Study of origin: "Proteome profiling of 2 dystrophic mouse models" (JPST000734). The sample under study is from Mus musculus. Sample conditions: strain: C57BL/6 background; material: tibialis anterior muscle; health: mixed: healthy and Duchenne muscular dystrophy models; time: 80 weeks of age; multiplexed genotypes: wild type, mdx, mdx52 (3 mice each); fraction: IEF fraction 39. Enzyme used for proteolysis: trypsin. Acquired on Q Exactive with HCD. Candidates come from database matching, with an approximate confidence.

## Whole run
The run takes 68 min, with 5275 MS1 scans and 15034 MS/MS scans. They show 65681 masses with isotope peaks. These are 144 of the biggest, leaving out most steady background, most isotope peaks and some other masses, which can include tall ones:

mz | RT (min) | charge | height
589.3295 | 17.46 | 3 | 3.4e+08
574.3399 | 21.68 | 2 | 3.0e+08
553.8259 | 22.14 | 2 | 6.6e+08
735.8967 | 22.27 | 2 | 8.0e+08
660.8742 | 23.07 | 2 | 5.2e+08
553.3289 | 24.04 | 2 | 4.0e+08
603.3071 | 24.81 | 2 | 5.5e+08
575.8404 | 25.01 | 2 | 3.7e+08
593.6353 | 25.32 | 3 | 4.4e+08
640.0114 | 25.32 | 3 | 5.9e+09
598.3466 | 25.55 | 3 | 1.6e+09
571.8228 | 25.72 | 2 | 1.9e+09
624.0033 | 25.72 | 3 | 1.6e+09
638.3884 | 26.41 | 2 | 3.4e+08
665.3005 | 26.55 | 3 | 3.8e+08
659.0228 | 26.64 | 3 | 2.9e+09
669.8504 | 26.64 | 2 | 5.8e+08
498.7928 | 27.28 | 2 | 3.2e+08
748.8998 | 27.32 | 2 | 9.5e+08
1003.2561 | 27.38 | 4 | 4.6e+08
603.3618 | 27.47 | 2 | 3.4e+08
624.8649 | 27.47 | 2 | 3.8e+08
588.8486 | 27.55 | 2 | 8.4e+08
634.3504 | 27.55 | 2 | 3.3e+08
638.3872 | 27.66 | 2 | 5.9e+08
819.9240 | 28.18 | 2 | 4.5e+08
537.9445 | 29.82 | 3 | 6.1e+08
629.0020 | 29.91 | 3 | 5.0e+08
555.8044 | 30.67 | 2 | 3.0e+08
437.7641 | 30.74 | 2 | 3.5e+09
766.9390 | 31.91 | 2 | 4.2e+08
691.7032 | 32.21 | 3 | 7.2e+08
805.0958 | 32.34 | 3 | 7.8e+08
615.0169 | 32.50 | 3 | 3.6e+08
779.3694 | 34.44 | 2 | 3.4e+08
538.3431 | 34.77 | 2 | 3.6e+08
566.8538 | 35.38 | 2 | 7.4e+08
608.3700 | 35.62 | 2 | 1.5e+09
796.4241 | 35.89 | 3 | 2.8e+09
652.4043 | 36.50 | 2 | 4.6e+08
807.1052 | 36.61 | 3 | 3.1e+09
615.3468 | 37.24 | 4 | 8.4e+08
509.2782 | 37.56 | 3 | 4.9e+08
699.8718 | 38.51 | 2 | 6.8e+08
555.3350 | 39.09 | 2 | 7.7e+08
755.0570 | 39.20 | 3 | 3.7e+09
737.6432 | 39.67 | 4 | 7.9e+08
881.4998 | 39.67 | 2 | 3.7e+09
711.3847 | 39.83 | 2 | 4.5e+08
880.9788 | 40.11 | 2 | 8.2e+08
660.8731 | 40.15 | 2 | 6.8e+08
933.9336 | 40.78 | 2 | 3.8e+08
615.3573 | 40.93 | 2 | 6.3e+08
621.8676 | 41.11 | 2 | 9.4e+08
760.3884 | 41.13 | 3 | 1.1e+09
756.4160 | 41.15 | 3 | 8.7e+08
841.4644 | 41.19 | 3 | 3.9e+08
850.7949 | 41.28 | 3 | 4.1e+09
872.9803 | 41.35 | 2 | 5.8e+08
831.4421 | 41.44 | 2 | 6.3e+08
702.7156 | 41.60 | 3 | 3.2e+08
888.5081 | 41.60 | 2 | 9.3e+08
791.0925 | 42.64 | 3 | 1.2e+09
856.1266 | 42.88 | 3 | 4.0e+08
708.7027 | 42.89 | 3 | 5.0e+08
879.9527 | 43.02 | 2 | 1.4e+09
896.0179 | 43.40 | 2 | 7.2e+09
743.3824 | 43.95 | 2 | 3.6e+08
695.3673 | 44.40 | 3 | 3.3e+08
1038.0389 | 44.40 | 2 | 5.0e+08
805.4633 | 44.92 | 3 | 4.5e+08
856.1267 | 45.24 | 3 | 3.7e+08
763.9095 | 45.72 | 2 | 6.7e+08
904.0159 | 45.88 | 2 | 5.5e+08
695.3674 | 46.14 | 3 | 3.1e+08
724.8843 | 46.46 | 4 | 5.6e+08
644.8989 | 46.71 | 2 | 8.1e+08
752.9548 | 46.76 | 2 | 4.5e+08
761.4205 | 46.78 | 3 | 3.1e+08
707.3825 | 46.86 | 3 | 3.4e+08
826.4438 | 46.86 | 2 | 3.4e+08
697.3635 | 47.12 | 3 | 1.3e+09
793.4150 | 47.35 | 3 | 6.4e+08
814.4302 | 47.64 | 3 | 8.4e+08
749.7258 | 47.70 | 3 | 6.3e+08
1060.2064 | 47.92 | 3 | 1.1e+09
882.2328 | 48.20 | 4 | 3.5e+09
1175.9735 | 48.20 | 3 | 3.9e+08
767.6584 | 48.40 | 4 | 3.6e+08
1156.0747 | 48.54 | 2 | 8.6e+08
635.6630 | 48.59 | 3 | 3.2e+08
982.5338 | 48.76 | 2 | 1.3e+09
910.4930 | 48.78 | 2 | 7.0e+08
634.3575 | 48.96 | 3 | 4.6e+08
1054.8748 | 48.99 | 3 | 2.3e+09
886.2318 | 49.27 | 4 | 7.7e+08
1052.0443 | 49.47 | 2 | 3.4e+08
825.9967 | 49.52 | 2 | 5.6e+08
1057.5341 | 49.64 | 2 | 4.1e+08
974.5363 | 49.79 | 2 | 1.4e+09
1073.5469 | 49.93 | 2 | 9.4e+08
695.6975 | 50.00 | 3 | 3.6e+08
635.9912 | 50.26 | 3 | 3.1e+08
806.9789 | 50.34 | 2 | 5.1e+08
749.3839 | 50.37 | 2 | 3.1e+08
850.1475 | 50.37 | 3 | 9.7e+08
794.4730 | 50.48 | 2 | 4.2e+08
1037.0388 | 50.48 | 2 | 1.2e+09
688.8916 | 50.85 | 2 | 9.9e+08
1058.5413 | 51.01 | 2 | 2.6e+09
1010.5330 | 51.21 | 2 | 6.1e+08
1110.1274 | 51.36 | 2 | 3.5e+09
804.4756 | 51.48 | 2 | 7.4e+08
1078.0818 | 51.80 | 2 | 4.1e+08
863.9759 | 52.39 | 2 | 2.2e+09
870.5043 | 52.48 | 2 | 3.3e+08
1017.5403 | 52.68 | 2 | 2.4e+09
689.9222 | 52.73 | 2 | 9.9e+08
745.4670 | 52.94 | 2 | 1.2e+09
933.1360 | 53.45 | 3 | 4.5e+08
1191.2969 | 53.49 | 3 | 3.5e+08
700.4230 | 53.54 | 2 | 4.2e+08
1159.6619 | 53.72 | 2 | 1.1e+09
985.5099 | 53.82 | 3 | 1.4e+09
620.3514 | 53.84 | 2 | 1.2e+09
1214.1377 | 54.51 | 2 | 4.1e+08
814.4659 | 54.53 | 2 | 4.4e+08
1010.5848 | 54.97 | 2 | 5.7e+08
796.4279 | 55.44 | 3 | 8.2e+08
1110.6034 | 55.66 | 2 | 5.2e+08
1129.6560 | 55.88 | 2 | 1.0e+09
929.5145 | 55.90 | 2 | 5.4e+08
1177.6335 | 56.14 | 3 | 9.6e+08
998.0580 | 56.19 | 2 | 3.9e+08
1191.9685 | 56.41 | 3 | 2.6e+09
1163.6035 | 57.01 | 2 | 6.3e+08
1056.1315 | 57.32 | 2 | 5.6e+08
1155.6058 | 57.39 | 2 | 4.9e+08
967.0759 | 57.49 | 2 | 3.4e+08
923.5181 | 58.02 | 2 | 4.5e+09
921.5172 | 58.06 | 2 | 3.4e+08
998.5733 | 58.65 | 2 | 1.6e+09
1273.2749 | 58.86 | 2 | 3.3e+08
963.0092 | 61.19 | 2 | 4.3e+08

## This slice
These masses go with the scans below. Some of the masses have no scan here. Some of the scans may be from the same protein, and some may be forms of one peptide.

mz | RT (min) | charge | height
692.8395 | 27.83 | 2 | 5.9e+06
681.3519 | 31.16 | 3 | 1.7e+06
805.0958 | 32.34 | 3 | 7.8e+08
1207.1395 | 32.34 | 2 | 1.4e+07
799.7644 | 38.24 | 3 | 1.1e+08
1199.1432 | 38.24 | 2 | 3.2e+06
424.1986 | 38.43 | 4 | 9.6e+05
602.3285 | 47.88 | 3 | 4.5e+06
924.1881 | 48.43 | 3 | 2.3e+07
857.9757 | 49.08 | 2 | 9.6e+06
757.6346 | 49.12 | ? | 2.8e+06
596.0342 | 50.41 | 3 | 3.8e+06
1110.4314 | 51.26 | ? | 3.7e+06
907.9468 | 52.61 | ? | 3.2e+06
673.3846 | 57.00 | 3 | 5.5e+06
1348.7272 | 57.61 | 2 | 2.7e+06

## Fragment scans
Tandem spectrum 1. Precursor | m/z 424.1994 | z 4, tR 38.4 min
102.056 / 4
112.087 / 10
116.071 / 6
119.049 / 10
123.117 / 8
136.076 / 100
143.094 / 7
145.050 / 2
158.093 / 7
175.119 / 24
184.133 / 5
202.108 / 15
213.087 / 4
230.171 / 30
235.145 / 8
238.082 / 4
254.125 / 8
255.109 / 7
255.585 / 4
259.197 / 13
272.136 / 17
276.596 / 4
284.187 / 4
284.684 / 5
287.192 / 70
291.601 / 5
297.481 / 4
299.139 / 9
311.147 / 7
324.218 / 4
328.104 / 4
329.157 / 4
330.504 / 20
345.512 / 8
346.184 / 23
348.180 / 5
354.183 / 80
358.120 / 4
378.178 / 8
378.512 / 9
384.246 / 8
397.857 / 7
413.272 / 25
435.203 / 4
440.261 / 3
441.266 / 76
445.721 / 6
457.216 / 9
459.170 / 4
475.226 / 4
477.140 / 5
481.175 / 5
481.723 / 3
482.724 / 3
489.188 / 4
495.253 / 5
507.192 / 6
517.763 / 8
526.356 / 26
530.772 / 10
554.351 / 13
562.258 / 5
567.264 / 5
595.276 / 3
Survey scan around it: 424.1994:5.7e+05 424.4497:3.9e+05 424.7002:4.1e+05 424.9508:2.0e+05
ID: [+229.1629]-GPGLYYVDSEGNR with a calcium ion in place of two protons (+37.947 Da); the site is not settled
Reliability: very likely, 90%
From: Proteasome subunit beta type-5 (Psmb5, O55234)
Assigned peaks:
m/z 102.06: imm(E)
m/z 112.09: imm(R-NH3)
m/z 136.08: imm(Y)
m/z 158.09: y1-NH3
m/z 175.12: y1
m/z 230.17: tag ion
m/z 259.20: a1
m/z 272.14: y2-NH3
m/z 287.19: b1
m/z 329.16: y3-NH3
m/z 346.18: y3
m/z 358.12: y6++
m/z 384.25: b2
m/z 413.27: a3
m/z 441.27: b3
m/z 457.22: y4-H2O
m/z 475.23: y4
m/z 489.19: y8++
m/z 526.36: a4
m/z 554.35: b4
m/z 562.26: y5

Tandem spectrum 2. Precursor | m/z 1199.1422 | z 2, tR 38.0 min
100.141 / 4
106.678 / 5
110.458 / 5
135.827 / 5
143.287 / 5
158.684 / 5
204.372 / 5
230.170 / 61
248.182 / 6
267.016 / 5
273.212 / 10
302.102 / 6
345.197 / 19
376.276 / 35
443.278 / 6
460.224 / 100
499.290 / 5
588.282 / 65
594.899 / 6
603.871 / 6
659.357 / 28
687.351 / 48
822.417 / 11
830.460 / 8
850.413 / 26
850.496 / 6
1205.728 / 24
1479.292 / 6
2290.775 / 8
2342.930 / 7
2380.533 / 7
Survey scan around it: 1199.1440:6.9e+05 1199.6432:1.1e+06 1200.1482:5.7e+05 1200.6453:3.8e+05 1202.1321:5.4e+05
ID: [+229.1629]-DDQVYPMNPPK[+229.1629]YDK[+229.1629]
Reliability: near certain, 99%
From: Myosin-1 (Myh1, Q5SX40)
Assigned peaks:
m/z 230.17: tag ion
m/z 345.20: b1
m/z 376.28: y1
m/z 460.22: b2
m/z 588.28: b3
m/z 659.36: a4
m/z 687.35: b4
m/z 822.42: a5
m/z 830.46: int PPK[+229.1629]YD
m/z 850.41: b5
m/z 1205.73: y6

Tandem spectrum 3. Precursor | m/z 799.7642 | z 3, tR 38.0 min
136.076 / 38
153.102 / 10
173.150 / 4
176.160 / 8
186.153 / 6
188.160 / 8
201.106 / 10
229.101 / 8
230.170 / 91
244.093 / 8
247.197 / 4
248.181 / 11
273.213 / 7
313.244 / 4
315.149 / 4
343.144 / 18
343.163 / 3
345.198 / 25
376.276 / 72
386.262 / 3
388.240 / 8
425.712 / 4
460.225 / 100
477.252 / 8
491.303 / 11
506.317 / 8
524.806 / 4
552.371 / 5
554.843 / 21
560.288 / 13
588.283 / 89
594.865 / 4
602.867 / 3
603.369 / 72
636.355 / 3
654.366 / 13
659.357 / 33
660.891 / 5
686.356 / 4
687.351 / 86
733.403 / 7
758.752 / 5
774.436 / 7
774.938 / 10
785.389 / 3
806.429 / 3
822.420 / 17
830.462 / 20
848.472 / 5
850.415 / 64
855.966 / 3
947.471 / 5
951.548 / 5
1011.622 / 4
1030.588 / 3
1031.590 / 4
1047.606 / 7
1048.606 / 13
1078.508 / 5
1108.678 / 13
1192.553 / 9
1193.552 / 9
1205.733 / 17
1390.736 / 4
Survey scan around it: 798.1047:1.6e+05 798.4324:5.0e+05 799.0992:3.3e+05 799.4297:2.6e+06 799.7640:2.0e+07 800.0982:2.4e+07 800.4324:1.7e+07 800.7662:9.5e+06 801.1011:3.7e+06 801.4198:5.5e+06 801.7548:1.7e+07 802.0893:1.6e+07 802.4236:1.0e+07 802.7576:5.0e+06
Same neutral mass as scan 2, in a different charge state and at about the same time. The peaks in common include scan 2's b1, b2, b3, b4, b5, y1 and y6.
ID: [+229.1629]-DDQVYPMNPPK[+229.1629]YDK[+229.1629]
Reliability: near certain, 99%
From: Myosin-1 (Myh1, Q5SX40)
Assigned peaks:
m/z 136.08: imm(Y)
m/z 201.11: int PM-CO
m/z 229.10: int PM
m/z 230.17: tag ion
m/z 244.09: int DQ
m/z 343.14: int PMN
m/z 343.16: int DQV
m/z 345.20: b1
m/z 376.28: y1
m/z 460.23: b2
m/z 491.30: y2
m/z 506.32: y4++
m/z 552.37: int PPK[+229.1629]
m/z 554.84: y5++
m/z 560.29: a3
m/z 588.28: b3
m/z 603.37: y6++
m/z 636.36: y3-H2O
m/z 654.37: y3
m/z 659.36: a4
m/z 687.35: b4
m/z 774.44: y9++
m/z 774.94: y9++ M+1
m/z 822.42: a5
m/z 830.46: int PPK[+229.1629]YD
m/z 850.42: b5
m/z 855.97: y10++
m/z 947.47: b6
m/z 1011.62: y4
m/z 1078.51: b7
m/z 1108.68: y5
m/z 1192.55: b8
m/z 1193.55: b8 M+1
m/z 1205.73: y6

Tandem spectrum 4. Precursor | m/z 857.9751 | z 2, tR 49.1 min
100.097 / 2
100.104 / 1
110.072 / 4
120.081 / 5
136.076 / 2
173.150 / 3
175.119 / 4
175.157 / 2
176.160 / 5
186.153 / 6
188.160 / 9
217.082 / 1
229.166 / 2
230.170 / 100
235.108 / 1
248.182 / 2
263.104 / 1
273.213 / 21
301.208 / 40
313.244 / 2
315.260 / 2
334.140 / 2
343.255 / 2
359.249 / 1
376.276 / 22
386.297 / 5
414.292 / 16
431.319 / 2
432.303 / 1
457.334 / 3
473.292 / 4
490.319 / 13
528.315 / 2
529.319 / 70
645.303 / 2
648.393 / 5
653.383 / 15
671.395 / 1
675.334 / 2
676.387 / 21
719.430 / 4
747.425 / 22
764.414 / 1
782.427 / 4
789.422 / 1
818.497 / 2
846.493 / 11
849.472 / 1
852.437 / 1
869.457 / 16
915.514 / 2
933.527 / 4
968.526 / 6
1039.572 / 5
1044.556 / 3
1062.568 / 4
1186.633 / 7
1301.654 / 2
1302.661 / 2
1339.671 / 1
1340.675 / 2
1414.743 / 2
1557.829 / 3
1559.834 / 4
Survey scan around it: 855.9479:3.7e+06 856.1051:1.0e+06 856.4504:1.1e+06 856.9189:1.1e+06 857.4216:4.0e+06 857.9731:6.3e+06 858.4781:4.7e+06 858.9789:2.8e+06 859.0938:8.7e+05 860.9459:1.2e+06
ID: [+229.1629]-ALDFAVSEYNK[+229.1629]
Reliability: near certain, 99%
From: Cystatin-C (Cst3, P21460)
Assigned peaks:
m/z 120.08: imm(F)
m/z 136.08: imm(Y)
m/z 217.08: int SE
m/z 230.17: tag ion
m/z 235.11: int DF-CO
m/z 263.10: int DF
m/z 273.21: a1
m/z 301.21: b1
m/z 334.14: int DFA
m/z 359.25: y1-NH3
m/z 376.28: y1
m/z 386.30: a2
m/z 414.29: b2
m/z 473.29: y2-NH3
m/z 490.32: y2
m/z 529.32: b3
m/z 648.39: a4
m/z 653.38: y3
m/z 676.39: b4
m/z 719.43: a5
m/z 747.43: b5
m/z 764.41: y4-H2O
m/z 782.43: y4
m/z 818.50: a6
m/z 846.49: b6
m/z 852.44: y5-NH3
m/z 869.46: y5
m/z 915.51: b7-H2O
m/z 933.53: b7
m/z 968.53: y6
m/z 1039.57: y7
m/z 1044.56: b8-H2O
m/z 1062.57: b8
m/z 1186.63: y8
m/z 1301.65: y9
m/z 1302.66: y9 M+1
m/z 1339.67: b10
m/z 1340.68: b10 M+1
m/z 1414.74: y10

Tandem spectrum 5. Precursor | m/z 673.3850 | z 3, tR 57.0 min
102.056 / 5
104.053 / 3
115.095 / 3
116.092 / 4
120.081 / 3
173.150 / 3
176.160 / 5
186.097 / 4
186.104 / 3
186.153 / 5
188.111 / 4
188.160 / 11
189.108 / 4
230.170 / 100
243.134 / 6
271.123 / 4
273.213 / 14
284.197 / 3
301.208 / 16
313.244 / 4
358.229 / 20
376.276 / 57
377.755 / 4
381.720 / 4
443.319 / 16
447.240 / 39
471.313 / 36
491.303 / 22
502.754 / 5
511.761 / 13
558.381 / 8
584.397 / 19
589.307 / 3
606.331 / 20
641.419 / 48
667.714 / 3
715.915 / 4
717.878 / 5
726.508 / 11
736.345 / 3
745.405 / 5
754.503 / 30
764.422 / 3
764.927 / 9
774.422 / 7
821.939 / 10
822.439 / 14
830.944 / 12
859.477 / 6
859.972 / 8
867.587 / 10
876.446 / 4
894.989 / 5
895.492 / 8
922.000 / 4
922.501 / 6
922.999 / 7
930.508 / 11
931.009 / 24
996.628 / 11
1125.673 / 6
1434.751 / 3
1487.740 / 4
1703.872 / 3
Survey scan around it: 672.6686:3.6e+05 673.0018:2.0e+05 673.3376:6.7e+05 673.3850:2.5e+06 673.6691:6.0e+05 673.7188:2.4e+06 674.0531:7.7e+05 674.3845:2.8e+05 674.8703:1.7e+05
ID: [+229.1629]-AGLLGLLEEMRDDK[+229.1629]
Reliability: near certain, 99%
From: Myosin-1 (Myh1, Q5SX40) (or a close relative)
Assigned peaks:
m/z 102.06: imm(E)
m/z 104.05: imm(M)
m/z 230.17: tag ion
m/z 243.13: int LE
m/z 273.21: a1
m/z 284.20: int GLL
m/z 301.21: b1
m/z 358.23: b2
m/z 376.28: y1
m/z 381.72: y4++
m/z 443.32: a3
m/z 447.24: y5++
m/z 471.31: b3
m/z 491.30: y2
m/z 502.75: y6-H2O++
m/z 511.76: y6++
m/z 584.40: b4
m/z 589.31: y3-NH3
m/z 606.33: y3
m/z 641.42: b5
m/z 667.71: precursor-NH3+++
m/z 717.88: y10++
m/z 726.51: a6
m/z 745.41: y4-NH3
m/z 754.50: b6
m/z 764.42: b12++
m/z 774.42: y11++
m/z 821.94: b13++
m/z 822.44: b13++ M+1
m/z 859.48: y13++
m/z 859.97: y13++ M+1
m/z 867.59: b7
m/z 876.45: y5-NH3
m/z 996.63: b8
m/z 1125.67: b9
m/z 1434.75: y10

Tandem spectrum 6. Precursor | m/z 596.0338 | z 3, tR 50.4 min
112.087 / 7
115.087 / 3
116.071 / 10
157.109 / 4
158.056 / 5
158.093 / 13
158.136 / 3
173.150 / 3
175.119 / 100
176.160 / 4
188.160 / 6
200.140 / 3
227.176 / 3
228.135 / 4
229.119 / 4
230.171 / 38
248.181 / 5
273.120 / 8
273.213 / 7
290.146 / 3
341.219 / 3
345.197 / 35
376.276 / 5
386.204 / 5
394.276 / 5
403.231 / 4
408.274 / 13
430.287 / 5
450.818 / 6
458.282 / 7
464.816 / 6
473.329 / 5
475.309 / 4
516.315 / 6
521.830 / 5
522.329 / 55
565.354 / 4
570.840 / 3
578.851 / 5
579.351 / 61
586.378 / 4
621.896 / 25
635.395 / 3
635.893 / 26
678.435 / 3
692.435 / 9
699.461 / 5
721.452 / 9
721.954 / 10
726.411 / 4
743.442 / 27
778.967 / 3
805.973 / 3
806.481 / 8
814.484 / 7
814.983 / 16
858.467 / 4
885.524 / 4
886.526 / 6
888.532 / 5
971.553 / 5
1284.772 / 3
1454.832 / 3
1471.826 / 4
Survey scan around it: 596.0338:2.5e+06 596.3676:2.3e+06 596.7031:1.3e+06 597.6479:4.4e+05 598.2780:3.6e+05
ID: [+229.1629]-DLK[+229.1629]LDNILLDR
Reliability: near certain, 99%
From: Protein kinase C theta type (Prkcq, Q02111)
Assigned peaks:
m/z 112.09: imm(R-NH3)
m/z 157.11: y1-H2O
m/z 158.09: y1-NH3
m/z 175.12: y1
m/z 200.14: int NI-CO
m/z 227.18: int IL
m/z 228.14: int NI
m/z 229.12: int LD
m/z 230.17: tag ion
m/z 273.12: y2-NH3
m/z 290.15: y2
m/z 341.22: int NIL
m/z 345.20: b1
m/z 386.20: y3-NH3
m/z 403.23: y3
m/z 408.27: b3++
m/z 430.29: a2
m/z 458.28: b2
m/z 464.82: b4++
m/z 516.32: y4
m/z 522.33: b5++
m/z 570.84: b6-NH3++
m/z 579.35: b6++
m/z 586.38: int K[+229.1629]LD
m/z 635.89: b7++
m/z 692.44: b8++
m/z 699.46: int LK[+229.1629]LD
m/z 721.45: y10++
m/z 721.95: y10++ M+1
m/z 726.41: y6-NH3
m/z 743.44: y6
m/z 858.47: y7
m/z 971.55: y8

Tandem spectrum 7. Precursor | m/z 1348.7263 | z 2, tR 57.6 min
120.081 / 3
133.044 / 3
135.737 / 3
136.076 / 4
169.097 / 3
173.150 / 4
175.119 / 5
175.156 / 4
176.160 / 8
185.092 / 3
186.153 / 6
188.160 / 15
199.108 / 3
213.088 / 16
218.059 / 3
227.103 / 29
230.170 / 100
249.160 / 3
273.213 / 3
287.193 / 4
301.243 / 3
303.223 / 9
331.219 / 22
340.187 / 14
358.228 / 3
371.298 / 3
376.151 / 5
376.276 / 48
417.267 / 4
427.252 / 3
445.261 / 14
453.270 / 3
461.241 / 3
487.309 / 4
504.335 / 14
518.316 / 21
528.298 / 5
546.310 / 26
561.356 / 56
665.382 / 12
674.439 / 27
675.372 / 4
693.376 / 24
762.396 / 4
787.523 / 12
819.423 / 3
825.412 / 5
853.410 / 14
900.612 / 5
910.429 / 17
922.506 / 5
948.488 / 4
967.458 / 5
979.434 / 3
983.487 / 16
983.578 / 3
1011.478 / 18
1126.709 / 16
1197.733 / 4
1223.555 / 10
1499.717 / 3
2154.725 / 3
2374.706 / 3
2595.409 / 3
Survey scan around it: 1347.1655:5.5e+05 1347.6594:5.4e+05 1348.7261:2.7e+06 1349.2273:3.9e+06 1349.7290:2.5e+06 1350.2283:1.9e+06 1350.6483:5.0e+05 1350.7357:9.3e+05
ID: [+229.1629]-TNTFC[+57.0215]GTPDYIAPEILLGQK[+229.1629]
Reliability: near certain, 99%
From: Protein kinase C theta type (Prkcq, Q02111)
Assigned peaks:
m/z 120.08: imm(F)
m/z 133.04: imm(C(cam))
m/z 136.08: imm(Y)
m/z 169.10: int AP
m/z 185.09: int PD-CO
m/z 199.11: int TP
m/z 213.09: int PD
m/z 218.06: int C[+57.0215]G
m/z 227.10: int PE
m/z 230.17: tag ion
m/z 303.22: a1
m/z 331.22: b1
m/z 340.19: int PEI
m/z 376.15: int PDY
m/z 376.28: y1
m/z 417.27: a2
m/z 427.25: b2-H2O
m/z 445.26: b2
m/z 453.27: int PEIL
m/z 487.31: y2-NH3
m/z 504.34: y2
m/z 518.32: a3
m/z 528.30: b3-H2O
m/z 546.31: b3
m/z 561.36: y3
m/z 665.38: a4
m/z 674.44: y4
m/z 675.37: b4-H2O
m/z 693.38: b4
m/z 787.52: y5
m/z 825.41: a5
m/z 853.41: b5
m/z 900.61: y6
m/z 910.43: b6
m/z 983.49: a7
m/z 1011.48: b7
m/z 1126.71: y8
m/z 1197.73: y9
m/z 1223.56: b9
m/z 1499.72: b11

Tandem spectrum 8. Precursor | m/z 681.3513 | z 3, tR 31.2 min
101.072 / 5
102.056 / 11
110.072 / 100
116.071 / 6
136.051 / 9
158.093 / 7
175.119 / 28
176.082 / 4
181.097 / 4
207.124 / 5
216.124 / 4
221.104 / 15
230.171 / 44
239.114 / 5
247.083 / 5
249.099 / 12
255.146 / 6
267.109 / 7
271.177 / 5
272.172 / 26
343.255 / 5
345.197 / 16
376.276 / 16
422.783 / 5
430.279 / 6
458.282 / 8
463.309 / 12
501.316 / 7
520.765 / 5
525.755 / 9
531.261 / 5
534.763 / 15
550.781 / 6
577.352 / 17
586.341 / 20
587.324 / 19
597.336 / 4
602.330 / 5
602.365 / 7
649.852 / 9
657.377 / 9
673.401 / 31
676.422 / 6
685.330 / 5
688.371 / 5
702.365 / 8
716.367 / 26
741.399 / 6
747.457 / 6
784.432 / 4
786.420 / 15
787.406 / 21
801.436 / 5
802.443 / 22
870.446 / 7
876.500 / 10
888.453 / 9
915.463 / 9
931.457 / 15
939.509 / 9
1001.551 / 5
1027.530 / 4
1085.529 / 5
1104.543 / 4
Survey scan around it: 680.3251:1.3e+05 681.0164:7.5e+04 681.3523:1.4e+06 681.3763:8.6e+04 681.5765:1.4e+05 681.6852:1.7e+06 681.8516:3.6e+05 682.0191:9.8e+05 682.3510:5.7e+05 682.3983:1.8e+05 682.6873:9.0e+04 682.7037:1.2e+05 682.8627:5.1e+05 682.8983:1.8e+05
ID: [+229.1629]-DLEEATSQHEATAAALR
Reliability: likely, 75%
Assigned peaks:
m/z 101.07: imm(Q)
m/z 102.06: imm(E)
m/z 110.07: imm(H)
m/z 158.09: y1-NH3
m/z 175.12: y1
m/z 230.17: tag ion
m/z 239.11: int HE-CO
m/z 249.10: int HE-H2O
m/z 267.11: int HE
m/z 271.18: y2-NH3
m/z 345.20: b1
m/z 430.28: y4
m/z 458.28: b2
m/z 501.32: y5
m/z 587.32: b3
m/z 602.37: y6
m/z 673.40: y7
m/z 685.33: b10++
m/z 688.37: a4
m/z 716.37: b4
m/z 784.43: y8-H2O
m/z 787.41: b5
m/z 802.44: y8
m/z 870.45: b6-H2O
m/z 888.45: b6
m/z 939.51: y9
m/z 1085.53: b8-H2O

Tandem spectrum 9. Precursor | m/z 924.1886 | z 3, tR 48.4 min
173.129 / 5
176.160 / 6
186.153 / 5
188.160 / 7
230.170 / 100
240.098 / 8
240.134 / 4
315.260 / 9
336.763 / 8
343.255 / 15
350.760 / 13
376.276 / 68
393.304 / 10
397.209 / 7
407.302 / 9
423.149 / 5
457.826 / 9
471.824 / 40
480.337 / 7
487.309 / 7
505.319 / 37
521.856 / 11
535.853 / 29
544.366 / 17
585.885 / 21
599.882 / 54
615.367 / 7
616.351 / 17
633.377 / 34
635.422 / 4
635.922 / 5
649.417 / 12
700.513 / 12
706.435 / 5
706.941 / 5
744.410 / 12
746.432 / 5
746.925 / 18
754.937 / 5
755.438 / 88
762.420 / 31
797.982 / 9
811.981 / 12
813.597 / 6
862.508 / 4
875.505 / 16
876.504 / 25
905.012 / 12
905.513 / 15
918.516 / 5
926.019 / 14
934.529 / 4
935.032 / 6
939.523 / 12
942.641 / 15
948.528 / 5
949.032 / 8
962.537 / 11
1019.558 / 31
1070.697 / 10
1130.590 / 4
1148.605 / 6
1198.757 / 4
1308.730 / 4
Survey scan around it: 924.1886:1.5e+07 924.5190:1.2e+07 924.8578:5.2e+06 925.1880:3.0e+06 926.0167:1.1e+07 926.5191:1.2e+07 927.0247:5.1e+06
ID: [+229.1629]-IK[+229.1629]LEQQVDD[-18.0106]LEGSLEQEK[+229.1629]
Reliability: likely, 70%
Other possibilities: [+229.1629]-IK[+229.1629]LEQQVD[-18.0106]DLEGSLEQEK[+229.1629], long shot, 20%
Same sequence; the site is what is uncertain.
From: Myosin-1 (Myh1, Q5SX40) (or a close relative)
Assigned peaks under the best match:
m/z 230.17: tag ion
m/z 315.26: a1
m/z 343.26: b1
m/z 350.76: b2++
m/z 376.28: y1
m/z 407.30: b3++
m/z 471.82: b4++
m/z 487.31: y2-H2O
m/z 505.32: y2
m/z 535.85: b5++
m/z 599.88: b6++
m/z 615.37: y3-H2O
m/z 616.35: y3-NH3
m/z 633.38: y3
m/z 649.42: b7++
m/z 700.51: b2
m/z 744.41: y4-H2O
m/z 746.43: b9-H2O++
m/z 746.93: b9-NH3++
m/z 755.44: b9++
m/z 762.42: y4
m/z 811.98: b10++
m/z 813.60: b3
m/z 875.51: y5
m/z 876.50: b11++
m/z 905.01: b12++
m/z 905.51: b12++ M+1
m/z 918.52: precursor-NH3+++
m/z 939.52: b13-H2O++
m/z 942.64: b4
m/z 948.53: b13++
m/z 949.03: b13++ M+1
m/z 962.54: y6
m/z 1019.56: y7
m/z 1070.70: b5
m/z 1130.59: y8-H2O
m/z 1148.61: y8
m/z 1198.76: b6

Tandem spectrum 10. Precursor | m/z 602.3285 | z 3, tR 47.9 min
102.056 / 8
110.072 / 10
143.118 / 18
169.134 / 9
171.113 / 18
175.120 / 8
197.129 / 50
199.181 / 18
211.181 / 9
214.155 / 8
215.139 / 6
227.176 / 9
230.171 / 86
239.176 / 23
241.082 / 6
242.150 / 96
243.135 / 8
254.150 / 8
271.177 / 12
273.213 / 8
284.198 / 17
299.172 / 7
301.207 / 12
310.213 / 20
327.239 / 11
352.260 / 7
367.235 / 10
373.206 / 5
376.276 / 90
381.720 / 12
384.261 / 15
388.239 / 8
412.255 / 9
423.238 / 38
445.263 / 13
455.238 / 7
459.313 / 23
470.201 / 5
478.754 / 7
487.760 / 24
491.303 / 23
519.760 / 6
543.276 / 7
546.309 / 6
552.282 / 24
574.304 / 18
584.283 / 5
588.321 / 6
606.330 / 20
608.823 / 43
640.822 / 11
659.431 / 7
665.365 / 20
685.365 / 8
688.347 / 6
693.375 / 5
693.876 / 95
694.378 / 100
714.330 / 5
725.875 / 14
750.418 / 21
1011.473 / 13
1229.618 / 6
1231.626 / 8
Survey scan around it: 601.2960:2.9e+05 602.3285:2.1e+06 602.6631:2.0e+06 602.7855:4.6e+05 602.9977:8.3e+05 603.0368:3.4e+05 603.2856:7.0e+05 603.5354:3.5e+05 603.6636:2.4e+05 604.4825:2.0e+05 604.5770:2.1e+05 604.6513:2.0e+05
Relative to scan 5, the neutral mass is about 213.17 Da lighter. Recurring here: scan 5's y1, y2, y3 and y4++.
ID: AGLLGLLEEM[+15.9949]RDDK[+229.1629]
Reliability: near certain, 99%
From: Myosin-1 (Myh1, Q5SX40) (or a close relative)
Assigned peaks:
m/z 102.06: imm(E)
m/z 214.16: a3
m/z 230.17: tag ion
m/z 242.15: b3
m/z 284.20: int GLL
m/z 373.21: y4-NH3++
m/z 376.28: y1
m/z 381.72: y4++
m/z 384.26: a5
m/z 412.26: b5
m/z 423.24: y5-CH4SO++
m/z 455.24: y5++
m/z 487.76: y6-CH4SO++
m/z 491.30: y2
m/z 519.76: y6++
m/z 552.28: y7-CH4SO++
m/z 584.28: y7++
m/z 588.32: y3-H2O
m/z 606.33: y3
m/z 608.82: y8-CH4SO++
m/z 640.82: y8++
m/z 693.88: y10-CH4SO++
m/z 694.38: y10-CH4SO++ M+1
m/z 725.88: y10++

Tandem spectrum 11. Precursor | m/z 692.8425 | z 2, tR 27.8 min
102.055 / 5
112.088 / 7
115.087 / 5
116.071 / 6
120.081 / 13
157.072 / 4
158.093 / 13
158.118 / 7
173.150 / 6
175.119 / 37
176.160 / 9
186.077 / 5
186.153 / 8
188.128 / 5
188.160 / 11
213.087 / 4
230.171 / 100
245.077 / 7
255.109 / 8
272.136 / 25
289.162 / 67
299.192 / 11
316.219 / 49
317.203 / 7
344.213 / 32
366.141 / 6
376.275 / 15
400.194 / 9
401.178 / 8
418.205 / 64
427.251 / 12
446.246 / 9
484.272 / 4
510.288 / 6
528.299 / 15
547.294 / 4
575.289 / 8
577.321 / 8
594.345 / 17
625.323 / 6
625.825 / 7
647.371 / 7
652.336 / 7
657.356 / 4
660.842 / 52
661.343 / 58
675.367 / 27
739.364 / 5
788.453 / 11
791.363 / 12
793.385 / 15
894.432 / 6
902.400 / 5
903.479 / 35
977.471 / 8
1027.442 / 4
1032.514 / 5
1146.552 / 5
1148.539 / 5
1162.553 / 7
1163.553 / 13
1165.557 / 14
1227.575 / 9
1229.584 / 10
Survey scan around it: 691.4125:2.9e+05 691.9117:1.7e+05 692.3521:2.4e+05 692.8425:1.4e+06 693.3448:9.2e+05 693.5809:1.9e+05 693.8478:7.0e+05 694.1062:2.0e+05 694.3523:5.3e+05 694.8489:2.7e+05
ID: [+229.1629]-NM[+15.9949]TFIDENR
Reliability: near certain, 99%
From: Translation factor Guf1, mitochondrial (Guf1, Q8C3X4)
Assigned peaks:
m/z 102.06: imm(E)
m/z 112.09: imm(R-NH3)
m/z 120.08: imm(F)
m/z 158.09: y1-NH3
m/z 175.12: y1
m/z 230.17: tag ion
m/z 272.14: y2-NH3
m/z 289.16: y2
m/z 316.22: a1
m/z 344.21: b1
m/z 400.19: y3-H2O
m/z 401.18: y3-NH3
m/z 418.21: y3
m/z 427.25: b2-CH4SO
m/z 528.30: b3-CH4SO
m/z 660.84: precursor-CH4SO++
m/z 661.34: precursor-CH4SO++ M+1
m/z 675.37: b4-CH4SO
m/z 739.36: b4
m/z 788.45: b5-CH4SO
m/z 793.39: y6
m/z 894.43: y7
m/z 903.48: b6-CH4SO
m/z 977.47: y8-CH4SO
m/z 1032.51: b7-CH4SO

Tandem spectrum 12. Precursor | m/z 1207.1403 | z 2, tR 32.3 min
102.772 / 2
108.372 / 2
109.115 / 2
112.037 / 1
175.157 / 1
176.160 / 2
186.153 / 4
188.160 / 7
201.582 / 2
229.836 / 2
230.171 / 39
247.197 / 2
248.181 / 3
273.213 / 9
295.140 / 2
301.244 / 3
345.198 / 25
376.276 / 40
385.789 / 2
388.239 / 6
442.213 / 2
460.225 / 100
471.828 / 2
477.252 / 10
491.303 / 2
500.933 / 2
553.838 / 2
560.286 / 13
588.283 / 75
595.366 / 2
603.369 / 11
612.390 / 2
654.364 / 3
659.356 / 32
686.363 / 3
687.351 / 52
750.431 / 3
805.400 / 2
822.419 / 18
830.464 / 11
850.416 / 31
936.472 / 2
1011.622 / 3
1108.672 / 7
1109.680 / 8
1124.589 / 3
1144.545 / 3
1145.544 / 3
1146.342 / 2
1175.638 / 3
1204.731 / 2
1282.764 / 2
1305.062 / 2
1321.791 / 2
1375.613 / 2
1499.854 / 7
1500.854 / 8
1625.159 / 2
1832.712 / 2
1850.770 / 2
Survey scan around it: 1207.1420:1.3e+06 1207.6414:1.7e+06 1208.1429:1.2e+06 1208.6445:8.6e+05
Against scan 3, this peptide measures about 16.00 Da heavier. The peaks in common include scan 3's b3, b4, b5, y1, y2, y3, y4 and y5.
ID: [+229.1629]-DDQVYPM[+15.9949]NPPK[+229.1629]YDK[+229.1629]
Reliability: near certain, 99%
From: Myosin-1 (Myh1, Q5SX40)
Assigned peaks:
m/z 230.17: tag ion
m/z 345.20: b1
m/z 376.28: y1
m/z 442.21: b2-H2O
m/z 460.23: b2
m/z 491.30: y2
m/z 560.29: a3
m/z 588.28: b3
m/z 654.36: y3
m/z 659.36: a4
m/z 687.35: b4
m/z 822.42: a5
m/z 830.46: int PPK[+229.1629]YD
m/z 850.42: b5
m/z 1011.62: y4
m/z 1108.67: y5
m/z 1109.68: y5 M+1
m/z 1144.55: b8-CH4SO
m/z 1145.54: b8-CH4SO M+1
m/z 1499.85: y9-CH4SO
m/z 1500.85: y9-CH4SO M+1

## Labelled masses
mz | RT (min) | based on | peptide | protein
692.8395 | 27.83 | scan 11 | [+229.1629]-NM[+15.9949]TFIDENR | Guf1
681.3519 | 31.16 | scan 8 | [+229.1629]-DLEEATSQHEATAAALR (uncertain) | -
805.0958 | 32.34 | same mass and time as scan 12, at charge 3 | [+229.1629]-DDQVYPM[+15.9949]NPPK[+229.1629]YDK[+229.1629] | Myh1
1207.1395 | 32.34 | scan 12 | [+229.1629]-DDQVYPM[+15.9949]NPPK[+229.1629]YDK[+229.1629] | Myh1
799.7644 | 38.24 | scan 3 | [+229.1629]-DDQVYPMNPPK[+229.1629]YDK[+229.1629] | Myh1
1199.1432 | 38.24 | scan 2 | [+229.1629]-DDQVYPMNPPK[+229.1629]YDK[+229.1629] | Myh1
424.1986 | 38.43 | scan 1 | [+229.1629]-GPGLYYVDSEGNR with a calcium ion in place of two protons (+37.947 Da); the site is not settled | Psmb5
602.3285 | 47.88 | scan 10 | AGLLGLLEEM[+15.9949]RDDK[+229.1629] | Myh1 (or a close relative)
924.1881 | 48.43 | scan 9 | [+229.1629]-IK[+229.1629]LEQQVDD[-18.0106]LEGSLEQEK[+229.1629] (site uncertain) | Myh1 (or a close relative)
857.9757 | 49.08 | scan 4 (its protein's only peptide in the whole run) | [+229.1629]-ALDFAVSEYNK[+229.1629] | Cst3 (rests on one peptide)
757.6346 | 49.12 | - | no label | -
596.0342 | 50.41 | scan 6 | [+229.1629]-DLK[+229.1629]LDNILLDR | Prkcq
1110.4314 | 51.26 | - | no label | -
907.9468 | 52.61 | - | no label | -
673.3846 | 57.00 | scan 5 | [+229.1629]-AGLLGLLEEMRDDK[+229.1629] | Myh1 (or a close relative)
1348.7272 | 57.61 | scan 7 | [+229.1629]-TNTFC[+57.0215]GTPDYIAPEILLGQK[+229.1629] | Prkcq

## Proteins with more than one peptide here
- Scans 2, 3, 5, 9, 10 and 12: 3 peptides of Myosin-1 (Myh1, Q5SX40). These scans cover residues 74-87, 774-787 and 1032-1049 of its 1942 residues. 2 of the peptides could also come from a close relative.
- Scans 6 and 7: 2 peptides of Protein kinase C theta type (Prkcq, Q02111). These scans cover residues 504-514 and 536-555 of its 707 residues.